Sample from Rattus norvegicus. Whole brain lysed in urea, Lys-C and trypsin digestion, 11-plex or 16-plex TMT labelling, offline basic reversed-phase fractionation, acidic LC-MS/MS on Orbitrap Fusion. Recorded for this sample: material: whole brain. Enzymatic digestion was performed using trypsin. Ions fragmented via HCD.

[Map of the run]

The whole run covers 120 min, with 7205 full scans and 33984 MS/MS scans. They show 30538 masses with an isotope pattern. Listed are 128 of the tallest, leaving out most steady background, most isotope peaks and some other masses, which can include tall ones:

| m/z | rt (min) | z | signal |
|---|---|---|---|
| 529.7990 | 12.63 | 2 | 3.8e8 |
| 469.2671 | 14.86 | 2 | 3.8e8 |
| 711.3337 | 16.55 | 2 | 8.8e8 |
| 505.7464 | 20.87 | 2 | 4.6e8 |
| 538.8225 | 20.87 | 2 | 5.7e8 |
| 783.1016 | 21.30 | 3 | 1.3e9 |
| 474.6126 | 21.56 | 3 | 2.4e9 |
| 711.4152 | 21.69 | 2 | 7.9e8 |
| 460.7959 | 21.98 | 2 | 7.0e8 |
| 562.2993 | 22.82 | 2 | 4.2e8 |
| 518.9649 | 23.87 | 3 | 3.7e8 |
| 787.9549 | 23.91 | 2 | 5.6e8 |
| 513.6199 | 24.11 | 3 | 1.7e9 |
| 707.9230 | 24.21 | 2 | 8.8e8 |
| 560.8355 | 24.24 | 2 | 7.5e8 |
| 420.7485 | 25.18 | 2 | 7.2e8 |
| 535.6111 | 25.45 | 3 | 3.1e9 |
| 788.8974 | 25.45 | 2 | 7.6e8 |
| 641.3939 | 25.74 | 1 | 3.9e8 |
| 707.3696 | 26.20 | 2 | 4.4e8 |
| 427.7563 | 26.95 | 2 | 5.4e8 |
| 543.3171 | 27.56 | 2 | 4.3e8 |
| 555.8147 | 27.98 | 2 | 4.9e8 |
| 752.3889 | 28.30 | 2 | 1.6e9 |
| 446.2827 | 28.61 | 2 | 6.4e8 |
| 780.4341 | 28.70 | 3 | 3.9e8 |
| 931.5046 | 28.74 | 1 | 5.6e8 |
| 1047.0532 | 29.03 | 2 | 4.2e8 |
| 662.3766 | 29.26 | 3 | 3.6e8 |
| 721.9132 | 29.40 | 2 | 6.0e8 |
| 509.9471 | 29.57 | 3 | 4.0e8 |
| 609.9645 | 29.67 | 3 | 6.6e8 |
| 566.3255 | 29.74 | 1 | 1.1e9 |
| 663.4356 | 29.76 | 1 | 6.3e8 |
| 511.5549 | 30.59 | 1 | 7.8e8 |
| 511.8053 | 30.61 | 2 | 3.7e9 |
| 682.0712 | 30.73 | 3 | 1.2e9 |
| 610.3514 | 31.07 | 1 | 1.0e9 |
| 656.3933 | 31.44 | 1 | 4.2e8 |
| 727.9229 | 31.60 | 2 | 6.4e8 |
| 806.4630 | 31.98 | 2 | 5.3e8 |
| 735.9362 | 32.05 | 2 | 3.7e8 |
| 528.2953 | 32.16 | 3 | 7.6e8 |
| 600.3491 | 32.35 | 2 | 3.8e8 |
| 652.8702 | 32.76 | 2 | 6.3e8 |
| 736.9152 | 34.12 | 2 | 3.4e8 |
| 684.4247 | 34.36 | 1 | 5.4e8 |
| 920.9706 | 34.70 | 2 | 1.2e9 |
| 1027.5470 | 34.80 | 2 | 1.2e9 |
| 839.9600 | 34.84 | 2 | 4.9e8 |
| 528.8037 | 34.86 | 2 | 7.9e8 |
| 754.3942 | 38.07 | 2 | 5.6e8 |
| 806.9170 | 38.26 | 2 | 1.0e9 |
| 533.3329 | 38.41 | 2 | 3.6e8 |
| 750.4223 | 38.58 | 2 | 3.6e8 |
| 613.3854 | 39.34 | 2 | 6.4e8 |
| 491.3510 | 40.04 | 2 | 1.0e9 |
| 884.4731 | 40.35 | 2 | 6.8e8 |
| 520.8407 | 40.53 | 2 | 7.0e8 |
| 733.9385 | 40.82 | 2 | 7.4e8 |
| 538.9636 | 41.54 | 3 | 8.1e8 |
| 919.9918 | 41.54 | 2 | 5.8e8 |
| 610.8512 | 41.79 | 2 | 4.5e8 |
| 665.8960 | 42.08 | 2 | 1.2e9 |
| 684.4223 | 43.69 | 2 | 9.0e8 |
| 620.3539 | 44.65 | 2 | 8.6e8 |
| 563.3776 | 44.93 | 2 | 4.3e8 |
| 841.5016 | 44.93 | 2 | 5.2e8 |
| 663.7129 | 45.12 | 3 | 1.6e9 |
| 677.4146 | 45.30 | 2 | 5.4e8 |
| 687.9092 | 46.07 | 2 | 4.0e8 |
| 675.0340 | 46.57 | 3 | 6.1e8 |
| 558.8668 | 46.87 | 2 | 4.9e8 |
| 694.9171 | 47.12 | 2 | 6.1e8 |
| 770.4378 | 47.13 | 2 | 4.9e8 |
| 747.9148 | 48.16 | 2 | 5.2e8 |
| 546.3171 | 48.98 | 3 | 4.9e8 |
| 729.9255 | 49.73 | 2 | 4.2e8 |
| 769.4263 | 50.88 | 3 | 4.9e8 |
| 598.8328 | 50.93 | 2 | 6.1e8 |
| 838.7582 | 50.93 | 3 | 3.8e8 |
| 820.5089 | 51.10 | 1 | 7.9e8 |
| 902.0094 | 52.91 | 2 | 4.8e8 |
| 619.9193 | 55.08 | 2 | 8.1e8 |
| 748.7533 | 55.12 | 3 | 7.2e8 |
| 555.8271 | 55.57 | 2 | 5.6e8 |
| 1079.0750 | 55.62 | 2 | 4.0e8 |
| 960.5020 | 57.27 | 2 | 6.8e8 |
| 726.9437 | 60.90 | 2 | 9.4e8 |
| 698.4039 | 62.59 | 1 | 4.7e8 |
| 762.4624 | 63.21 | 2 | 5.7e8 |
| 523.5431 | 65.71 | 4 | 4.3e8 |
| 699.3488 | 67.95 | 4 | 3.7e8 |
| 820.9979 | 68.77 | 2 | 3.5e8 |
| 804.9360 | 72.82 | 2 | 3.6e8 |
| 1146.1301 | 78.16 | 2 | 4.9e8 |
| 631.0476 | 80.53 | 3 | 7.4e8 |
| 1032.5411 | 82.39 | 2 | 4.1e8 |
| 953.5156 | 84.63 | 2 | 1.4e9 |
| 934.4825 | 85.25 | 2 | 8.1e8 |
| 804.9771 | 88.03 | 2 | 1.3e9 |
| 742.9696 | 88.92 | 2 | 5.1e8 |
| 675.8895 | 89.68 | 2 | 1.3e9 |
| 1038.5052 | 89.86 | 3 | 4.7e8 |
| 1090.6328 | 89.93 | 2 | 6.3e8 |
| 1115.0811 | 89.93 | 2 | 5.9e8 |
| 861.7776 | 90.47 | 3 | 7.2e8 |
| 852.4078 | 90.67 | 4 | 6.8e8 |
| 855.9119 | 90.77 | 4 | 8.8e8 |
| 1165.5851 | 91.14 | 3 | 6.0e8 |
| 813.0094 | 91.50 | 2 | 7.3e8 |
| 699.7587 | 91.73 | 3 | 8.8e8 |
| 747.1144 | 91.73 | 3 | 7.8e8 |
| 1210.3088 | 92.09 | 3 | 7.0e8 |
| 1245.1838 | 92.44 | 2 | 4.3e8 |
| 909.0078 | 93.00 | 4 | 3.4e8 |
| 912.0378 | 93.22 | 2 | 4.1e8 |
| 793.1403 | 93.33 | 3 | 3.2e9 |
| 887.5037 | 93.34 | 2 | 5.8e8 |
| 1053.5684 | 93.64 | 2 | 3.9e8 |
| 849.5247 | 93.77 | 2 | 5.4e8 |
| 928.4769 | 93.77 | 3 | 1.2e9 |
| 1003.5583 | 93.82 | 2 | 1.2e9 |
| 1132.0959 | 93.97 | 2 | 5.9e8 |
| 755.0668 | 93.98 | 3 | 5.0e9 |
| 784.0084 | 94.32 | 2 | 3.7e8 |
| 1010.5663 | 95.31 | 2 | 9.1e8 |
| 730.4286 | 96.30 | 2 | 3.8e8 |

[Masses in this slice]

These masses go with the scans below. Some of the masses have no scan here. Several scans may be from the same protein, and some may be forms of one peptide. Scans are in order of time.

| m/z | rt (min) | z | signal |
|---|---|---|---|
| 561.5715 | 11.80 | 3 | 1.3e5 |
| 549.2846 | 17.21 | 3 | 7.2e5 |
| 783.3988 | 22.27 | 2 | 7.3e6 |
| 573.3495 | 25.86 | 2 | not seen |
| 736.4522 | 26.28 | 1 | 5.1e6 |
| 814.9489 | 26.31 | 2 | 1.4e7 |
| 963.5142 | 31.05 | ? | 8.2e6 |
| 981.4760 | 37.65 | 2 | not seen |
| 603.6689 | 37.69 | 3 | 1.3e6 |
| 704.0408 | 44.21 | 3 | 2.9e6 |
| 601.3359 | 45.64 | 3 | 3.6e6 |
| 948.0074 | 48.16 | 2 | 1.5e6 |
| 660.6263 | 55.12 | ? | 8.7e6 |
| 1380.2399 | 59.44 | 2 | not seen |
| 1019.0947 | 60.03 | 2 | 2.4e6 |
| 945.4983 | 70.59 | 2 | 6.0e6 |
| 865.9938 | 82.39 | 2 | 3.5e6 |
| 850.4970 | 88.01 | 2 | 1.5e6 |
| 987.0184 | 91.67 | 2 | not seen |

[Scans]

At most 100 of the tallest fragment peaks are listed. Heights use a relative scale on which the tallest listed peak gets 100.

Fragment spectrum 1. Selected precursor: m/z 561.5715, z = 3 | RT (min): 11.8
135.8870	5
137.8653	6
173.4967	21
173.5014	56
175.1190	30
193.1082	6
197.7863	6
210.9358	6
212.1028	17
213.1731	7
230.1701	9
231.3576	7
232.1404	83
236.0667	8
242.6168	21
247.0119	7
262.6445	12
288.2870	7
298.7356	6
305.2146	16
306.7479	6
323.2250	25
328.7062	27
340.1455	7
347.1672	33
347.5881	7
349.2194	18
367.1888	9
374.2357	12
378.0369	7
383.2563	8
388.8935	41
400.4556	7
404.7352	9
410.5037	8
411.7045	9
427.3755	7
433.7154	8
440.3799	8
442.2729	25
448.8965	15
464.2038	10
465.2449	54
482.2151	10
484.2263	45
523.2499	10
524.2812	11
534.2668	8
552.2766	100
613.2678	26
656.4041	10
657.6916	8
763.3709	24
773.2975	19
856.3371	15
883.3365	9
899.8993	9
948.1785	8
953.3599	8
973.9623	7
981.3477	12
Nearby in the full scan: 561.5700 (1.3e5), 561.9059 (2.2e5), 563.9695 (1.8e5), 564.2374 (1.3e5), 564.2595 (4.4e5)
Assignment: (tmtpro)-C(cam)SPNM(ox)C(cam)EHDGR [firm]
Source protein: Contactin-associated protein 1 (Cntnap1, P97846)
Annotation:
mz,ion
175.12,y1
212.10,internal-PN
232.14,y2
242.62,y4^2+
305.21,whole tag
347.17,y3
465.24,b1
484.23,y4
524.28,a2
534.27,b2-H2O
552.28,b2
613.27,y5
763.37,b4
773.30,y6
856.34,y7-CH4SO

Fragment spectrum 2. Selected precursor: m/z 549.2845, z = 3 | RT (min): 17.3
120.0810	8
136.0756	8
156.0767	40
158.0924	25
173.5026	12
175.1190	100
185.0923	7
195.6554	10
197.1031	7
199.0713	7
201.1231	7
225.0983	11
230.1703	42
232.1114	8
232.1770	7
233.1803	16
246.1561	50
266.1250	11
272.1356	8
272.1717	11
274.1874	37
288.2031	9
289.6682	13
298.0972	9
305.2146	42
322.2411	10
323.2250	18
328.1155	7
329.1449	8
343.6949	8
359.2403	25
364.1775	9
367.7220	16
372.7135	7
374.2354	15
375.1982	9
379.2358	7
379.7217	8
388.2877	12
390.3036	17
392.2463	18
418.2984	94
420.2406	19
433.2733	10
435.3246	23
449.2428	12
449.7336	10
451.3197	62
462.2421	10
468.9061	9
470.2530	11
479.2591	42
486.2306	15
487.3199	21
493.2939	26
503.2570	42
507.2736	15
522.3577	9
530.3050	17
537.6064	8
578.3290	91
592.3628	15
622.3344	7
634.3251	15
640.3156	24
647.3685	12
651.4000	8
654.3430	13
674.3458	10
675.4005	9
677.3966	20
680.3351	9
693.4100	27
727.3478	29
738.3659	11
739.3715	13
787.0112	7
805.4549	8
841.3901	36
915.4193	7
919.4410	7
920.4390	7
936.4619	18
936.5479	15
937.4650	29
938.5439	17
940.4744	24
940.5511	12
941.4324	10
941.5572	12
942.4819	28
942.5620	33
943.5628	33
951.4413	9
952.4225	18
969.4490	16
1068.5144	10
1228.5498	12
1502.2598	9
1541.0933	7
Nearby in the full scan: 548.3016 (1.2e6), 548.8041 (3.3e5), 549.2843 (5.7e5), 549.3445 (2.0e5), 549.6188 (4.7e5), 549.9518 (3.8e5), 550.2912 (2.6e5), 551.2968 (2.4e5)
Assignment: (tmtpro)-LC(cam)VQNSHQEAR [firm]
Source protein: Cleavage stimulation factor subunit 2, tau variant (Cstf2t, A0ABK0L6W5)
Annotation:
mz,ion
158.09,y1-NH3
175.12,y1
246.16,y2
305.21,whole tag
329.14,internal-QEA
364.18,y6^2+
375.20,y3
390.30,a1
418.30,b1
486.23,y4-NH3
503.26,y4
578.33,b2
640.32,y5
677.40,b3
727.35,y6
805.45,b4
841.39,y7
951.44,y8-H2O
952.42,y8-NH3
969.45,y8
1068.51,y9
1228.55,y10

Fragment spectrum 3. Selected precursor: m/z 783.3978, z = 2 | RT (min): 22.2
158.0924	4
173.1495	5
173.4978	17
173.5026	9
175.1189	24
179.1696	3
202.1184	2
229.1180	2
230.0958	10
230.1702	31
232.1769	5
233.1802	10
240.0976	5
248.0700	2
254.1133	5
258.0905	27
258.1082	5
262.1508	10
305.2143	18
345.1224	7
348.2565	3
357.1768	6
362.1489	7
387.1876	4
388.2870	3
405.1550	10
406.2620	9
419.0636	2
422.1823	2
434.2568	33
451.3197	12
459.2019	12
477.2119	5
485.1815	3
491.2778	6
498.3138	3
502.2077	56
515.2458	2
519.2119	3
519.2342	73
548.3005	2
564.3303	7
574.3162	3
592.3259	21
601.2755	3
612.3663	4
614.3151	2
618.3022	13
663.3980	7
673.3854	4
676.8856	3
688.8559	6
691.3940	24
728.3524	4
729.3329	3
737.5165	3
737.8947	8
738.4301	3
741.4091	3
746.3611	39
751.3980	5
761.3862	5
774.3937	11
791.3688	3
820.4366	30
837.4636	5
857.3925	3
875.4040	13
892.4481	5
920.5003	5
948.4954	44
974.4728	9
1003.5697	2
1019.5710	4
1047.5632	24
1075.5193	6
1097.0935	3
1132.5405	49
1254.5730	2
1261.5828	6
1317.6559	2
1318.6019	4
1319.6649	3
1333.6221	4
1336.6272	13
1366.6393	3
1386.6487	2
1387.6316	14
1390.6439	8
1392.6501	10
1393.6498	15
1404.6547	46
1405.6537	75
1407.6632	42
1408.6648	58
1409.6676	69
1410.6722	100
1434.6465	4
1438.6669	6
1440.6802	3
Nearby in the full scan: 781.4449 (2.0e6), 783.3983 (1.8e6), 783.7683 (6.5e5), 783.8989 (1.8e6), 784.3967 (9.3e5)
Assignment: (tmtpro)-EGTVEQVPC(cam)SR [firm]
Source protein: Rab proteins geranylgeranyltransferase component A 1 (Chm, P37727)
Annotation:
mz,ion
158.09,y1-NH3
175.12,y1
229.12,internal-VE
230.10,internal-PC(cam)-CO
240.10,internal-EQ-H2O
248.07,internal-C(cam)S
258.09,internal-PC(cam)
258.11,internal-EQ
262.15,y2
305.21,whole tag
345.12,internal-PC(cam)S
357.18,internal-VEQ
387.19,internal-GTVE
405.16,y3-NH3
406.26,a1
422.18,y3
434.26,b1
491.28,b2
502.21,y4-NH3
519.23,y4
564.33,a3
574.32,b3-H2O
592.33,b3
601.28,y5-NH3
618.30,y5
663.40,a4
673.39,b4-H2O
691.39,b4
728.35,y6-H2O
729.33,y6-NH3
746.36,y6
774.39,parent-H2O^2+
820.44,b5
857.39,y7-H2O
875.40,y7
920.50,a6
948.50,b6
974.47,y8
1019.57,a7
1047.56,b7
1075.52,y9
1132.54,y10

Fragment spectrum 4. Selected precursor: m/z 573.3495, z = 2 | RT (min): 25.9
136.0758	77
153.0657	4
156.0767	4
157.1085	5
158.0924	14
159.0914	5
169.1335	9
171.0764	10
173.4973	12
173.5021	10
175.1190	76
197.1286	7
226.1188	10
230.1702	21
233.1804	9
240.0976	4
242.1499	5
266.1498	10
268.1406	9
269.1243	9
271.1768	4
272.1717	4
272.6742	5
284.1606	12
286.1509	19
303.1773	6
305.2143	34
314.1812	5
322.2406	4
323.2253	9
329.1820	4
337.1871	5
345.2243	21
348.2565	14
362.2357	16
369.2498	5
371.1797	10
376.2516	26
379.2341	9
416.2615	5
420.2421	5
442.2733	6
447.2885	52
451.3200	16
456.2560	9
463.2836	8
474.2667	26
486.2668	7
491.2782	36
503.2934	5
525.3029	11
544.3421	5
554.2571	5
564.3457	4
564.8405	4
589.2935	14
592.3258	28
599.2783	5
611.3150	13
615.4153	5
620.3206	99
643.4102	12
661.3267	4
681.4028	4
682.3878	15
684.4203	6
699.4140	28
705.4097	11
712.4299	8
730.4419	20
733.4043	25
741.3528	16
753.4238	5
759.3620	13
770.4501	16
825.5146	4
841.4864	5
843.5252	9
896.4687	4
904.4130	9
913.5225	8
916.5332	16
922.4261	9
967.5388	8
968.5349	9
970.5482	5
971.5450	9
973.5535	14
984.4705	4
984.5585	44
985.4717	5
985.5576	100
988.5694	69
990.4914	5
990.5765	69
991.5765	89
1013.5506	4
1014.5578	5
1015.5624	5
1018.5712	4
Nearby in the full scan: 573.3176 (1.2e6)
Assignment: (tmtpro)-AAPVSIQR [fair]; (tmtpro)-AAPVSLQR [speculative]
Source protein: LIM and SH3 domain protein 1 (Lasp1, Q99MZ8) (or a close relative)
Annotation (top candidate):
mz,ion
157.11,y1-H2O
158.09,y1-NH3
175.12,y1
266.15,internal-PVS-H2O
284.16,internal-PVS
286.15,y2-NH3
303.18,y2
305.21,whole tag
329.18,internal-SIQ
348.26,a1
376.25,b1
416.26,y3
447.29,b2
486.27,y4-NH3
503.29,y4
525.30,internal-PVSIQ
544.34,b3
564.35,parent-H2O^2+
564.84,parent-NH3^2+
615.42,a4
643.41,b4
681.40,y6-H2O
682.39,y6-NH3
699.41,y6
712.43,b5-H2O
730.44,b5
753.42,y7-NH3
770.45,y7
825.51,b6-H2O
843.53,b6

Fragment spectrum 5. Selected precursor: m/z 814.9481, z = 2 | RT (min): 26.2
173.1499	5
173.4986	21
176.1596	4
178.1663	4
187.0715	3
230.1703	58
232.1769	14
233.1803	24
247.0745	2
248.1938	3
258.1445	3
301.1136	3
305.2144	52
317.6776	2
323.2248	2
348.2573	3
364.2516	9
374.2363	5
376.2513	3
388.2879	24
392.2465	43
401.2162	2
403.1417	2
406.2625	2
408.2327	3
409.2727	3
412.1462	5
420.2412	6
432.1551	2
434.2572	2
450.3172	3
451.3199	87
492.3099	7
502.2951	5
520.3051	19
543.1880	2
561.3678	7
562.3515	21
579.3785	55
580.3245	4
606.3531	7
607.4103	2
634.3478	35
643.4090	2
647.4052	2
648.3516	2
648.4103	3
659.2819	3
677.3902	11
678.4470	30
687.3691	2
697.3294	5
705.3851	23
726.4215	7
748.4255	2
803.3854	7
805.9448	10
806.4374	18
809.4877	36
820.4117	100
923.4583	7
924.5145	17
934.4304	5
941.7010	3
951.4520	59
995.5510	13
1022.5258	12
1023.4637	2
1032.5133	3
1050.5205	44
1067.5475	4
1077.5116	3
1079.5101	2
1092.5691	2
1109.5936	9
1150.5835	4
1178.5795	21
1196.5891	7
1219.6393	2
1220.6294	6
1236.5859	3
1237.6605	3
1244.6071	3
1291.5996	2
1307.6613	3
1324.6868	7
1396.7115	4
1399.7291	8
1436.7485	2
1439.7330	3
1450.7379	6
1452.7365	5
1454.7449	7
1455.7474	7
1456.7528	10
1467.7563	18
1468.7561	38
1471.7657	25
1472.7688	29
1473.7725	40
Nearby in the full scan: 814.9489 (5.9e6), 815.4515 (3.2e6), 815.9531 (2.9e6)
Assignment: (tmtpro)-SQNADMVQK(tmtpro) [firm]
Source protein: Clathrin interactor 1 (Clint1, A0A0G2JW94)
Annotation:
mz,ion
187.07,internal-AD
247.07,internal-DM
301.11,internal-NAD
305.21,whole tag
364.25,a1
392.25,b1
432.16,internal-NADM
451.32,y1
492.31,a2
502.30,b2-H2O
520.31,b2
561.37,y2-H2O
562.35,y2-NH3
579.38,y2
606.35,a3
634.35,b3
677.39,a4
678.45,y3
687.37,b4-H2O
705.39,b4
803.39,b5-NH3
805.94,parent-H2O^2+
806.44,parent-NH3^2+
809.49,y4
820.41,b5
923.46,a6
924.51,y5
934.43,b6-NH3
951.45,b6
995.55,y6
1022.53,a7
1032.51,b7-H2O
1050.52,b7
1092.57,y7-NH3
1109.59,y7
1150.58,a8
1178.58,b8
1219.64,y8-H2O
1220.63,y8-NH3
1237.66,y8

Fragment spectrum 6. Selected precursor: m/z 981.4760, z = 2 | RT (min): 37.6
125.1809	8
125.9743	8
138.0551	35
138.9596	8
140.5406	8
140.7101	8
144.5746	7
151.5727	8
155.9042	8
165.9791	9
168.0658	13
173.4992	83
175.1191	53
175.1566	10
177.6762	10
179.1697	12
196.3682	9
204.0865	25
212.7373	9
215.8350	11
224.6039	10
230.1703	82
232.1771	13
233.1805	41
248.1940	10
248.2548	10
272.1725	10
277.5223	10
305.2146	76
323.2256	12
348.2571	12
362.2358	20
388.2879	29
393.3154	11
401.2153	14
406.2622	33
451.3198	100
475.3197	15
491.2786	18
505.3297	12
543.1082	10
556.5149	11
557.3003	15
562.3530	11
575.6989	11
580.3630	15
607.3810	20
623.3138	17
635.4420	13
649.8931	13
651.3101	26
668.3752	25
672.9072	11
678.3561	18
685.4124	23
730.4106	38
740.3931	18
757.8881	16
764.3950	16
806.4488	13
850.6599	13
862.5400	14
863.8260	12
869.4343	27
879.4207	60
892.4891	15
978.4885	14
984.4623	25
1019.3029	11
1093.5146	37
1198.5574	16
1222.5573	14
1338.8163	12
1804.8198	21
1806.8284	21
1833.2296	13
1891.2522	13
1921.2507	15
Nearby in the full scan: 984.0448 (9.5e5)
Assignment: (tmtpro)-GEC(cam)IDVDEC(cam)EK(tmtpro) [firm]
Source protein: Fibrillin-1 (Fbn1, A6HPX0)
Annotation:
mz,ion
305.21,whole tag
362.24,b1
451.32,y1
491.28,b2
562.35,y2-H2O
580.36,y2
623.31,a3
651.31,b3
740.39,y3
764.40,b4
869.43,y4
879.42,b5
978.49,b6
984.46,y5
1093.51,b7
1198.56,y7
1222.56,b8

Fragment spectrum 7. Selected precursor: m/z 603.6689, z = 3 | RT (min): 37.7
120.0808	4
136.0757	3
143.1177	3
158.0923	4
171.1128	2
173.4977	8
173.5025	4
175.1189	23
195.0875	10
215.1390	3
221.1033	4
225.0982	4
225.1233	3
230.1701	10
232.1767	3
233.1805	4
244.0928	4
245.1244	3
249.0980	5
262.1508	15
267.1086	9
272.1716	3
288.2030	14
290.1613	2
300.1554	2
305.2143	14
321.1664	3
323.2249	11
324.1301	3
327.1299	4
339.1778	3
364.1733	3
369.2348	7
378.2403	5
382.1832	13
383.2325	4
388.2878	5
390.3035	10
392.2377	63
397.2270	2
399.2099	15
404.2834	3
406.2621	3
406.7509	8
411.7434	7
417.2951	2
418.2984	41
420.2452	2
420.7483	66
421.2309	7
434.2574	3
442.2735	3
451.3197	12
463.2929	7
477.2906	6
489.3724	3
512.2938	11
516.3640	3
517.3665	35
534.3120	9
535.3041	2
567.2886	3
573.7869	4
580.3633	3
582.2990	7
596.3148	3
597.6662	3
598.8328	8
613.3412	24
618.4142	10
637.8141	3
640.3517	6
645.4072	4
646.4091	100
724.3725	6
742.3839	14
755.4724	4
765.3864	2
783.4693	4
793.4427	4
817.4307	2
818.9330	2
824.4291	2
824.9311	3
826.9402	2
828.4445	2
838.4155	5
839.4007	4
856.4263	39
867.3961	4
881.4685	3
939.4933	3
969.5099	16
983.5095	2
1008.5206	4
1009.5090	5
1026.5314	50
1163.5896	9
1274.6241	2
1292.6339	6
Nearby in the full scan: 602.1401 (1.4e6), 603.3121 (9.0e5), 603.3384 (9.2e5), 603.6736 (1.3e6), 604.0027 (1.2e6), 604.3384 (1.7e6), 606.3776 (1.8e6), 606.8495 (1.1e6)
Assignment: (tmtpro)-LVEHGLNETIHSR [firm]
Source protein: Nuclear pore complex protein Nup54 (Nup54, P70582)
Annotation:
mz,ion
143.12,internal-GL-CO
158.09,y1-NH3
171.11,internal-GL
175.12,y1
195.09,internal-HG
215.14,internal-TI
225.10,internal-HS
244.09,internal-NE
245.12,y2-NH3
249.10,internal-EH-H2O
262.15,y2
267.11,internal-EH
305.21,whole tag
324.13,internal-EHG
382.18,y3-NH3
383.23,b4-H2O^2+
390.30,a1
392.24,b4^2+
399.21,y3
411.74,b5-H2O^2+
418.30,b1
420.75,b5^2+
477.29,b6^2+
489.37,a2
512.29,y4
517.37,b2
534.31,b7^2+
573.79,y10-NH3^2+
582.30,y10^2+
596.31,y5-NH3
597.67,parent-H2O^3+
598.83,b8^2+
613.34,y5
618.41,a3
637.81,y11-H2O^2+
640.35,b9-H2O^2+
646.41,b3
724.37,y6-H2O
742.38,y6
755.47,a4
783.47,b4
838.42,y7-H2O
839.40,y7-NH3
856.43,y7
969.51,y8
1008.52,y9-H2O
1009.51,y9-NH3
1026.53,y9
1163.59,y10
1274.62,y11-H2O
1292.63,y11

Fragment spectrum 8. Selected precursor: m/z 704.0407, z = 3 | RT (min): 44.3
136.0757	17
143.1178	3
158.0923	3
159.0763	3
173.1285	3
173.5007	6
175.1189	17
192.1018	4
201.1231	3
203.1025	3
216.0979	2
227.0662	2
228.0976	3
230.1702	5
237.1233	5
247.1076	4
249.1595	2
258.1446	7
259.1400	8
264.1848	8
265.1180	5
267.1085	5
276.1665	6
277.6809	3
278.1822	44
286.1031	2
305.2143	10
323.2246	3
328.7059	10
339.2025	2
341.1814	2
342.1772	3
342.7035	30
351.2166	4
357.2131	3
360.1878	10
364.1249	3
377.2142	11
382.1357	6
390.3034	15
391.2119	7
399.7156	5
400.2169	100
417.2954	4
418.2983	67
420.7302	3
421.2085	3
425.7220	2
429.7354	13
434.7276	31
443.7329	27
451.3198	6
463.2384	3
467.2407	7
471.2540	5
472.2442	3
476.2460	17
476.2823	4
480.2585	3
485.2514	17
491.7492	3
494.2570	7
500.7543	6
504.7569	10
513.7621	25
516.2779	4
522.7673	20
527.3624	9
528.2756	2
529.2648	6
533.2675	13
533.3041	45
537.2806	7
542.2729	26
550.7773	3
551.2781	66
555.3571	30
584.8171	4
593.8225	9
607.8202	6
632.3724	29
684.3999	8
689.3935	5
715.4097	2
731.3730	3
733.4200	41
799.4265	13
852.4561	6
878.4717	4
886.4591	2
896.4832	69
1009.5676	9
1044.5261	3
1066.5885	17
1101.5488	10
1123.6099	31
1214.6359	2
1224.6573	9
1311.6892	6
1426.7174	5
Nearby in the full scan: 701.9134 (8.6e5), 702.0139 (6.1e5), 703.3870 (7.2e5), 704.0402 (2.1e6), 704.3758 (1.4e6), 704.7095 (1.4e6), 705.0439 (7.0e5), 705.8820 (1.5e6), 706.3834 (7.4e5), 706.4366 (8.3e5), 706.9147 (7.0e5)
Assignment: (tmtpro)-IHEDSTGGIYTVGVTTR [firm]
Source protein: Kinesin-like protein KIF21A (Kif21a, D3ZCG2)
Annotation:
mz,ion
136.08,imm Y
158.09,y1-NH3
159.08,internal-TG
173.13,internal-TV-CO
175.12,y1
201.12,internal-TV
203.10,internal-TT
216.10,internal-TGG
237.12,internal-YT-CO
247.11,internal-YT-H2O
258.14,internal-TVG
259.14,y2-NH3
265.12,internal-YT
267.11,internal-HE
276.17,y2
278.18,b2^2+
305.21,whole tag
342.70,b3^2+
357.21,internal-TVGV
360.19,y3-NH3
364.12,internal-HED-H2O
377.21,y3
382.14,internal-HED
390.30,a1
391.21,b4-H2O^2+
400.22,b4^2+
418.30,b1
421.21,internal-YTVG
434.73,b5-H2O^2+
443.73,b5^2+
476.25,y14^3+
476.28,y4
485.25,b6-H2O^2+
494.26,b6^2+
513.76,b7-H2O^2+
516.28,y5-NH3
522.77,b7^2+
527.36,a2
533.30,y5
542.27,b8-H2O^2+
551.28,b8^2+
555.36,b2
607.82,b9^2+
632.37,y6
684.40,b3
715.41,y7-H2O
733.42,y7
799.43,b4
878.47,y8-H2O
886.46,b5
896.48,y8
1009.57,y9
1044.53,b7
1066.59,y10
1101.55,b8
1123.61,y11
1214.64,b9
1224.66,y12
1311.69,y13
1426.72,y14

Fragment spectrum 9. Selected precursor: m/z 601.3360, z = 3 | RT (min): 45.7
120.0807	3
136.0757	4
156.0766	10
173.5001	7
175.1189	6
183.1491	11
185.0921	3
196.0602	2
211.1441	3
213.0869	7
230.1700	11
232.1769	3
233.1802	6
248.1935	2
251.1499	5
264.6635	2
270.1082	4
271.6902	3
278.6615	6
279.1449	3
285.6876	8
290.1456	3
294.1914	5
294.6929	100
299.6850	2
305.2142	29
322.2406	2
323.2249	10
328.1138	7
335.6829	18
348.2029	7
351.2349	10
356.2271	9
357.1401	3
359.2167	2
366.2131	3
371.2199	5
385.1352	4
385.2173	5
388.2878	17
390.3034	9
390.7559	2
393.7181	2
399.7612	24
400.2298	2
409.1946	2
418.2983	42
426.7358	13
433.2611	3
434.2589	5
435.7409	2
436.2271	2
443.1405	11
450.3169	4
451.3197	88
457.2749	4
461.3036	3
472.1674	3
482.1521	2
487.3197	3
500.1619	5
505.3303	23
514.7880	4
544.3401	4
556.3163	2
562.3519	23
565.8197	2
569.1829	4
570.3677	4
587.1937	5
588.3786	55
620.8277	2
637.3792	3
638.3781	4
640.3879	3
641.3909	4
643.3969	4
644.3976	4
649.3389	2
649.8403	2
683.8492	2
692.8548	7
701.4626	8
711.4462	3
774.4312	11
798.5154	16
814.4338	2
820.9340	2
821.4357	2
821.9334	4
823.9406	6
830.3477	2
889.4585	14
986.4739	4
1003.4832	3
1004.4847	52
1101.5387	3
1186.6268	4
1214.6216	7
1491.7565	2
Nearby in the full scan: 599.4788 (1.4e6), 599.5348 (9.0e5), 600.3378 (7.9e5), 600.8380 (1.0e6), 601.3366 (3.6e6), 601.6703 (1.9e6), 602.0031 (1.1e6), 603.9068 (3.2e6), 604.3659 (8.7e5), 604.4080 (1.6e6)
Assignment: (tmtpro)-LSGPDDDPLHK(tmtpro) [firm]
Source protein: dipeptidyl-peptidase IV (Dpp9, A0A8I6GBE0)
Annotation:
mz,ion
183.15,internal-PL-CO
185.09,internal-PD-CO
211.14,internal-PL
213.09,internal-PD
251.15,internal-LH
270.11,internal-GPD
294.69,y2^2+
305.21,whole tag
328.11,internal-PDD
348.20,internal-PLH
351.23,y3^2+
357.14,internal-SGPD
385.14,internal-GPDD
390.30,a1
399.76,y4^2+
418.30,b1
443.14,internal-PDDD
451.32,y1
457.27,y5^2+
487.32,b2-H2O
505.33,b2
514.79,y6^2+
544.34,b3-H2O
562.35,b3
570.37,y2-H2O
588.38,y2
620.83,y8^2+
641.39,b4-H2O
649.34,y9^2+
649.84,y9^2+ M+1
683.85,y10-H2O^2+
692.85,y10^2+
701.46,y3
774.43,b5
798.52,y4
889.46,b6
986.47,b7-H2O
1004.48,b7
1101.54,b8
1186.63,a9
1214.62,b9

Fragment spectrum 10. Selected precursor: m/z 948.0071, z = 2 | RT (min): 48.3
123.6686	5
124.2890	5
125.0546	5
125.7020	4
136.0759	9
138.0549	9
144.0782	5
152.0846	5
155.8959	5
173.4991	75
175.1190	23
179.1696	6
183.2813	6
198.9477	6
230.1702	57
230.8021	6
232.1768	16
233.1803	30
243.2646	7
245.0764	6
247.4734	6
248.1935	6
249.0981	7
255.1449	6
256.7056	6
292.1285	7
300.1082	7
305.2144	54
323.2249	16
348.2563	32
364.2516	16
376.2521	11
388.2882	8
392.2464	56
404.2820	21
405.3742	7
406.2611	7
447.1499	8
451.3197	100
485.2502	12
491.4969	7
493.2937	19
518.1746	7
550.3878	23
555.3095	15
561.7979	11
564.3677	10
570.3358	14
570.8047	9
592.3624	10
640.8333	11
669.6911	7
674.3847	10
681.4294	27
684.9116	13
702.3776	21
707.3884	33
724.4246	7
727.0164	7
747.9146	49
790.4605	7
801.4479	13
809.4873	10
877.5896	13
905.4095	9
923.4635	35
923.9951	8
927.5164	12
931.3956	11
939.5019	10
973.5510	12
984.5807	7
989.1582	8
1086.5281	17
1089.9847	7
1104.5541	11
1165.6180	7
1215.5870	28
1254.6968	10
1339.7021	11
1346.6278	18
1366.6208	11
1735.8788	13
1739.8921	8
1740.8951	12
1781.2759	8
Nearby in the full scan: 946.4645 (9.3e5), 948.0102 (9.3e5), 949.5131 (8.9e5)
Assignment: (tmtpro)-STVDTDYQMVK(tmtpro) [firm]
Source protein: Adenosine deaminase (Ada, Q920P6)
Annotation:
mz,ion
136.08,imm Y
305.21,whole tag
364.25,a1
392.25,b1
451.32,y1
493.29,b2
550.39,y2
564.37,a3
592.36,b3
681.43,y3
707.39,b4
809.49,y4
923.46,b6
939.50,parent-NH3^2+
1086.53,b7

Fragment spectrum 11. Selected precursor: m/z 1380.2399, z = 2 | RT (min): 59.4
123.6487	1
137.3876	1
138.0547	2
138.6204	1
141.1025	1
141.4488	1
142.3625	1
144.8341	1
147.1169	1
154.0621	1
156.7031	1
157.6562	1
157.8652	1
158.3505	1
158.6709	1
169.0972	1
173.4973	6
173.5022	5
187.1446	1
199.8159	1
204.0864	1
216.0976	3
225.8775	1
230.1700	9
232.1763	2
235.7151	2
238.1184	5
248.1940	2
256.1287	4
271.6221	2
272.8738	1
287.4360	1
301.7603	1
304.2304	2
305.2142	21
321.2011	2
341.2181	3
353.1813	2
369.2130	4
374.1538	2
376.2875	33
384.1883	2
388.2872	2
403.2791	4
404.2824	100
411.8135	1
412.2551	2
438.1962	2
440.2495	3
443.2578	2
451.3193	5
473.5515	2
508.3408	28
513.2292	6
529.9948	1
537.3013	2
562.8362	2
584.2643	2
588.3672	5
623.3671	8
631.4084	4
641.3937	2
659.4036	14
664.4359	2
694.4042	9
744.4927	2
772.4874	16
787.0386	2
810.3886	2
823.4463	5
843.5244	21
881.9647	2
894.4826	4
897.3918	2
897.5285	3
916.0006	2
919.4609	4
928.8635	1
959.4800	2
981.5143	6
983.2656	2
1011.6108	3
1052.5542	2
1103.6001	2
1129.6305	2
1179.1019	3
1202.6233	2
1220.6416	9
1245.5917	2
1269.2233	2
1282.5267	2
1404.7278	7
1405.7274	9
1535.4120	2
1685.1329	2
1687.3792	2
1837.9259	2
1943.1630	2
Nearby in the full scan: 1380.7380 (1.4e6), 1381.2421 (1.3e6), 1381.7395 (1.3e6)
Assignment: (tmtpro)-VPSALAPASQEPSPAASAEADGK(tmtpro) [firm]
Source protein: Dynamin-1-like protein (Dnm1l, O35303)
Annotation:
mz,ion
141.10,internal-AP-CO
169.10,internal-AP
216.10,internal-SQ
238.12,internal-PSA-H2O
256.13,internal-PSA
305.21,whole tag
353.18,internal-PSPA
369.21,internal-PSAL
376.29,a1
384.19,internal-PASQ
404.28,b1
440.25,internal-PSALA
451.32,y1
508.34,y2
513.23,internal-PASQE
537.30,internal-PSALAP
588.37,b3
623.37,y3
631.41,a4
641.39,b4-H2O
659.40,b4
694.40,y4
744.49,a5
772.49,b5
823.45,y5
843.52,b6
894.48,y6
981.51,y7
1011.61,b8
1052.55,y8
1202.62,y10-H2O
1220.64,y10
1404.73,y12
1405.73,y12 M+1

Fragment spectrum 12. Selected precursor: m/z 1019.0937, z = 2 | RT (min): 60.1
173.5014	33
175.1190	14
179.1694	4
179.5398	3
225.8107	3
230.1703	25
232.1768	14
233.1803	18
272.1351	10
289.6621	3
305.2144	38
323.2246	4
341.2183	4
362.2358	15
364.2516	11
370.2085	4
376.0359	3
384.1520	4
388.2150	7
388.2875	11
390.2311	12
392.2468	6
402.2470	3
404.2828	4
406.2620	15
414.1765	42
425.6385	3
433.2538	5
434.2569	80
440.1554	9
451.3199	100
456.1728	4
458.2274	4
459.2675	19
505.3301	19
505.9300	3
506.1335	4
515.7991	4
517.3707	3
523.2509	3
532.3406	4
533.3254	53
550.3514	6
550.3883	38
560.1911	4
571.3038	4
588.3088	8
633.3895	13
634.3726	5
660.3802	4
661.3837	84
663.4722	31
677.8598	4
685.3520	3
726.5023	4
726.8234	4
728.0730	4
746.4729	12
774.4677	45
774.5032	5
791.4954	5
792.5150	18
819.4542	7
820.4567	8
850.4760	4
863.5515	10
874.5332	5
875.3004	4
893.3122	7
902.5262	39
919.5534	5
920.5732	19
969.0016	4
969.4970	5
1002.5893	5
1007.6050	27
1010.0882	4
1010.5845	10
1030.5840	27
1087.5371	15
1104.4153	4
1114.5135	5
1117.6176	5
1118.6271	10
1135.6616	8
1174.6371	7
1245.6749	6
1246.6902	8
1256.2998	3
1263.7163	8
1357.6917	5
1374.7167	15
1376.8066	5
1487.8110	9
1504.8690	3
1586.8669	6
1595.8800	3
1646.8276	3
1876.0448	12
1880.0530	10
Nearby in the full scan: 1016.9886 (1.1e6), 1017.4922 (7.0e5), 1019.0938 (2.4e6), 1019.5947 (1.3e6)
Assignment: (tmtpro)-EVQLQQSGAELVK(tmtpro) [firm]
Source protein: Ig-like domain-containing protein (A0ABK0L7M0)
Annotation:
mz,ion
305.21,whole tag
341.22,internal-VQL
370.21,internal-QLQ
406.26,a1
434.26,b1
451.32,y1
505.33,a2
533.33,b2
550.39,y2
633.39,a3
661.38,b3
663.47,y3
746.47,a4
774.47,b4
774.50,y4-H2O
792.52,y4
863.55,y5
874.53,a5
902.53,b5
920.57,y6
1002.59,a6
1007.61,y7
1010.09,parent-H2O^2+
1010.58,parent-NH3^2+
1030.58,b6
1117.62,b7
1118.63,y8-NH3
1135.66,y8
1174.64,b8
1245.67,b9
1246.69,y9-NH3
1263.72,y9
1357.69,b10-NH3
1374.72,b10
1376.81,y10
1487.81,b11
1504.87,y11
1586.87,b12

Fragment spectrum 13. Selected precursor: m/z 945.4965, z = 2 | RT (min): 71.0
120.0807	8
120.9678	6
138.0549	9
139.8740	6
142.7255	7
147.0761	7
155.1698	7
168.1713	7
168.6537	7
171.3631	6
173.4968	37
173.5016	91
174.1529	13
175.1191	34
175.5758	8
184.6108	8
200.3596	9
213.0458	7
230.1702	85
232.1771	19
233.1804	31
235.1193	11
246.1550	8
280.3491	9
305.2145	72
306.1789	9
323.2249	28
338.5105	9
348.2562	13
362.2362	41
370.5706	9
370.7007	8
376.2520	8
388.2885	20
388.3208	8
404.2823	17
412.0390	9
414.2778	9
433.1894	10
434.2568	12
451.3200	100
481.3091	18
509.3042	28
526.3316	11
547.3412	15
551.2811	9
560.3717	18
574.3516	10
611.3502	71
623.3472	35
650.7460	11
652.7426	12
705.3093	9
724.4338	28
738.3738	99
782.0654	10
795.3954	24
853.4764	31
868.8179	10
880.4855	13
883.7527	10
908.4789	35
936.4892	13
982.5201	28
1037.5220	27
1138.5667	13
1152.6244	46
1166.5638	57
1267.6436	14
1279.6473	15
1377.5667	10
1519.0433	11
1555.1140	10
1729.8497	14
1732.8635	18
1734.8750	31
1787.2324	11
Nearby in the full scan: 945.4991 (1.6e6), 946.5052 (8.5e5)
Assignment: (tmtpro)-GFNDGLEELC(cam)K(tmtpro) [firm]
Source protein: Exocyst complex component 7 (Exoc7, O54922)
Annotation:
mz,ion
120.08,imm F
305.21,whole tag
362.24,b1
451.32,y1
481.31,a2
509.30,b2
611.35,y2
623.35,b3
724.43,y3
738.37,b4
795.40,b5
853.48,y4
880.49,a6
908.48,b6
936.49,parent-H2O^2+
982.52,y5
1037.52,b7
1138.57,a8
1152.62,y7
1166.56,b8
1267.64,y8
1279.65,b9

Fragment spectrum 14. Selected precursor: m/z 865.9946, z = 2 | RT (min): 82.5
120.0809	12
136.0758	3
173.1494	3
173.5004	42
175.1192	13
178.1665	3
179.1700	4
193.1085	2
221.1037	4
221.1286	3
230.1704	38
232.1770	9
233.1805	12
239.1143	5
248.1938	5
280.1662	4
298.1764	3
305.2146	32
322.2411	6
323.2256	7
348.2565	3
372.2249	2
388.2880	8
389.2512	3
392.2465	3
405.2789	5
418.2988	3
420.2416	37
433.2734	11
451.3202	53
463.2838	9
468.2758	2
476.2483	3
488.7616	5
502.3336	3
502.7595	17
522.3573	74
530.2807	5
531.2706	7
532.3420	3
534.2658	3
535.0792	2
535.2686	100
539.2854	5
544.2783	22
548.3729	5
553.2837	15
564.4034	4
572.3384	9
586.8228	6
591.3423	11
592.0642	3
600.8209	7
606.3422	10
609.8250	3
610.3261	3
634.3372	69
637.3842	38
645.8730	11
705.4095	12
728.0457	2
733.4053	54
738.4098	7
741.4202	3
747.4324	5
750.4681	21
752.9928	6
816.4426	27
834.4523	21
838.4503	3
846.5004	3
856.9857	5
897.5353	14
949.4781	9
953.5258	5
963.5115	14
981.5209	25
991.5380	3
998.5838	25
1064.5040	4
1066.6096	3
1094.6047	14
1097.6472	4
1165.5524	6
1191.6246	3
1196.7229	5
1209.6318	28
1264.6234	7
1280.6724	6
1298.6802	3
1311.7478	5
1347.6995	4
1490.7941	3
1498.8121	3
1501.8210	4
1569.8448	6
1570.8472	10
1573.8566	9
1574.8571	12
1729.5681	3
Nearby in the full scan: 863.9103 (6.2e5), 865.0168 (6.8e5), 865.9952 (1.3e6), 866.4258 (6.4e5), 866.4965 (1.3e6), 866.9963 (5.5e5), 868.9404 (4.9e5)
Assignment: (tmtpro)-DDVVTFIDAK(tmtpro) [firm]
Source protein: THO complex subunit 3 (Thoc3, A0ABZ3NNN9)
Annotation:
mz,ion
120.08,imm F
305.21,whole tag
392.25,a1
420.24,b1
451.32,y1
522.36,y2
535.27,b2
606.34,a3
634.34,b3
637.38,y3
705.41,a4
733.41,b4
750.47,y4
816.44,b5-H2O
834.45,b5
856.99,parent-H2O^2+
897.54,y5
953.53,a6
963.51,b6-H2O
981.52,b6
998.58,y6
1066.61,a7
1094.60,b7
1097.65,y7
1191.62,b8-H2O
1196.72,y8
1209.63,b8
1280.67,b9
1311.75,y9
Apparently also in the isolation window: (tmtpro)-SAQFEHTLLVTDTGC(cam)EILTR (3+, m/z 865.78): y1 175.12, y3 389.25, b2 463.28, y4 502.33, b3 591.34, b4 738.41, y8 949.48, y9 1064.50, y10 1165.55, y11 1264.62, y13 1490.79

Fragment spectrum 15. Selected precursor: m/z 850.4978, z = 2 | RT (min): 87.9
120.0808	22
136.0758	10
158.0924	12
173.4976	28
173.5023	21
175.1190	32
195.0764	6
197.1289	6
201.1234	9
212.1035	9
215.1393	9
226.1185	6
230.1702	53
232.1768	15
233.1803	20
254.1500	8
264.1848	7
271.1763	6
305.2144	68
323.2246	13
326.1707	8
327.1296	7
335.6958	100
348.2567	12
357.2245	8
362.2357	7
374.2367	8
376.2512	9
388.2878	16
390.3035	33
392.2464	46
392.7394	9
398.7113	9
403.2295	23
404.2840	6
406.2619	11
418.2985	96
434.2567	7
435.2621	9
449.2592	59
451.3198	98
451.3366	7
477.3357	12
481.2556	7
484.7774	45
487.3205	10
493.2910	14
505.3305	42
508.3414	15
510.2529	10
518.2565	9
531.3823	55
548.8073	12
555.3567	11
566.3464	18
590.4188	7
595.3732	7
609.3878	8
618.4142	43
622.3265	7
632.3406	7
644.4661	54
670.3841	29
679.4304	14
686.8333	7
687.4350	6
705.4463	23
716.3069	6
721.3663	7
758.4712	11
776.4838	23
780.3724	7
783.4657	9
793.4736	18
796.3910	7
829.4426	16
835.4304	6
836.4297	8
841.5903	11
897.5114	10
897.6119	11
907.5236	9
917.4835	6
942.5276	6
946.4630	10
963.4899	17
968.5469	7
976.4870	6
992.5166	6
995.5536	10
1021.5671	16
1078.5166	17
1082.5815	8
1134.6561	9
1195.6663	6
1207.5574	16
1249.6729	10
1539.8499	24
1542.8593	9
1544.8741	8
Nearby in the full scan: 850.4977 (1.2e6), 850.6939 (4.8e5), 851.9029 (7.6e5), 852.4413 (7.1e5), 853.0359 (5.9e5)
Assignment: (tmtpro)-SILSAMNLDK(tmtpro) [firm]
Source protein: GTPase activating Rap/RanGAP domain-like 3 (Garnl3, A0A8I5ZUD1)
Annotation:
mz,ion
305.21,whole tag
392.25,b1
451.32,y1
477.34,a2
487.32,b2-H2O
505.33,b2
566.35,y2
590.42,a3
618.41,b3
679.43,y3
687.44,b4-H2O
705.45,b4
758.47,b5-H2O
776.48,b5
793.47,y4
907.52,b6
995.55,y6
1021.57,b7
1082.58,y7
1134.66,b8
1195.67,y8
1249.67,b9

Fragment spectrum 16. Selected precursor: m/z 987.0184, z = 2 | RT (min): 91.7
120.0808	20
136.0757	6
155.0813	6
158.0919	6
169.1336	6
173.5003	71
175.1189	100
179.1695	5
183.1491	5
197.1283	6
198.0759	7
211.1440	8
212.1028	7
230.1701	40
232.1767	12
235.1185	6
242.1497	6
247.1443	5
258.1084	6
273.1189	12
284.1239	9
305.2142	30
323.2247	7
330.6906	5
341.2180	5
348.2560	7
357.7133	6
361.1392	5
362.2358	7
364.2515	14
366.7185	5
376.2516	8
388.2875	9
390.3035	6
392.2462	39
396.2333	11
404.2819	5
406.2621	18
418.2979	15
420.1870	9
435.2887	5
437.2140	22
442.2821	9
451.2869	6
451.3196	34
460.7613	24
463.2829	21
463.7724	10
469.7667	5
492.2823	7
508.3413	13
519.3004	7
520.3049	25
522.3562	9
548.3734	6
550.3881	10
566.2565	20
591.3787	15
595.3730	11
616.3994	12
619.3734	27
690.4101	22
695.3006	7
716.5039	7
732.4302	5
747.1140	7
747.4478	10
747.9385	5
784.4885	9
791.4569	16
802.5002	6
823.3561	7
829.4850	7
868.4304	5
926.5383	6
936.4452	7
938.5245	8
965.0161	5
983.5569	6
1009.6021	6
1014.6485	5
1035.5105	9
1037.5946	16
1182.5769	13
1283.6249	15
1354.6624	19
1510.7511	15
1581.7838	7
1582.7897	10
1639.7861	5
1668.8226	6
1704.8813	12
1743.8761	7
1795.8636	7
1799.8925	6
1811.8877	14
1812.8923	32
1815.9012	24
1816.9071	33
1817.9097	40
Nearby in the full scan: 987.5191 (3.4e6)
Assignment: (tmtpro)-SAGVATFVIQEEFDR [fair]; (tmtpro)-SAGVATFVLQEEFDR [speculative]
Source protein: dipeptidyl-peptidase IV (Dpp9, A0A8I6GBE0)
Annotation (top candidate):
mz,ion
120.08,imm F
158.09,y1-NH3
175.12,y1
273.12,y2-NH3
305.21,whole tag
341.22,internal-VIQ
364.25,a1
392.25,b1
420.19,y3-NH3
435.29,a2
437.21,y3
463.28,b2
520.30,b3
566.26,y4
591.38,a4
619.37,b4
690.41,b5
695.30,y5
791.46,b6
823.36,y6
936.45,y7
938.52,b7
1009.60,a8
1035.51,y8
1037.59,b8
1182.58,y9
1283.62,y10
1354.66,y11
1510.75,y13
1581.78,y14
1582.79,y14 M+1

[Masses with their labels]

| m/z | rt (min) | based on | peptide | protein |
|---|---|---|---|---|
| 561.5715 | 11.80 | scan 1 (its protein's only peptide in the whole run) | (tmtpro)-C(cam)SPNM(ox)C(cam)EHDGR | Cntnap1 (rests on one peptide) |
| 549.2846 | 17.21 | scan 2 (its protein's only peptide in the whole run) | (tmtpro)-LC(cam)VQNSHQEAR | Cstf2t (rests on one peptide) |
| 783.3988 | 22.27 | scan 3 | (tmtpro)-EGTVEQVPC(cam)SR | Chm |
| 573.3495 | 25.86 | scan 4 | (tmtpro)-AAPVSIQR (I or L uncertain) | Lasp1 (or a close relative) |
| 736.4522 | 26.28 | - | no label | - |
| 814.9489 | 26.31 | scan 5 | (tmtpro)-SQNADMVQK(tmtpro) | Clint1 |
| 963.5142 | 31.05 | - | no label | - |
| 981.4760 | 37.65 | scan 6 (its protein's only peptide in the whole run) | (tmtpro)-GEC(cam)IDVDEC(cam)EK(tmtpro) | Fbn1 (rests on one peptide) |
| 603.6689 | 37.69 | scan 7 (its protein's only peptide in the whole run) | (tmtpro)-LVEHGLNETIHSR | Nup54 (rests on one peptide) |
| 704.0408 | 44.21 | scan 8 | (tmtpro)-IHEDSTGGIYTVGVTTR | Kif21a |
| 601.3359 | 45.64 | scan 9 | (tmtpro)-LSGPDDDPLHK(tmtpro) | Dpp9 |
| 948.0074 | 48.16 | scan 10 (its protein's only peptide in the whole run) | (tmtpro)-STVDTDYQMVK(tmtpro) | Ada (rests on one peptide) |
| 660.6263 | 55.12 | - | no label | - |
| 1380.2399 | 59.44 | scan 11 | (tmtpro)-VPSALAPASQEPSPAASAEADGK(tmtpro) | Dnm1l |
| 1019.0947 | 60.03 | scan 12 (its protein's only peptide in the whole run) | (tmtpro)-EVQLQQSGAELVK(tmtpro) | Ig-like domain-containing protein (A0ABK0L7M0) (rests on one peptide) |
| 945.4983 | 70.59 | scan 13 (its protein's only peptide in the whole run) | (tmtpro)-GFNDGLEELC(cam)K(tmtpro) | Exoc7 (rests on one peptide) |
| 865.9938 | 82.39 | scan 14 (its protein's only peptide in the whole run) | (tmtpro)-DDVVTFIDAK(tmtpro) | Thoc3 (rests on one peptide) |
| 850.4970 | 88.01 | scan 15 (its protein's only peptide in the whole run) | (tmtpro)-SILSAMNLDK(tmtpro) | Garnl3 (rests on one peptide) |
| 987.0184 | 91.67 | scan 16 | (tmtpro)-SAGVATFVIQEEFDR (I or L uncertain) | Dpp9 |

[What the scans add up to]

- Scans 9 and 16: 2 peptides of dipeptidyl-peptidase IV (Dpp9, A0A8I6GBE0). These scans cover residues 336-350 and 675-685 of its 961 residues.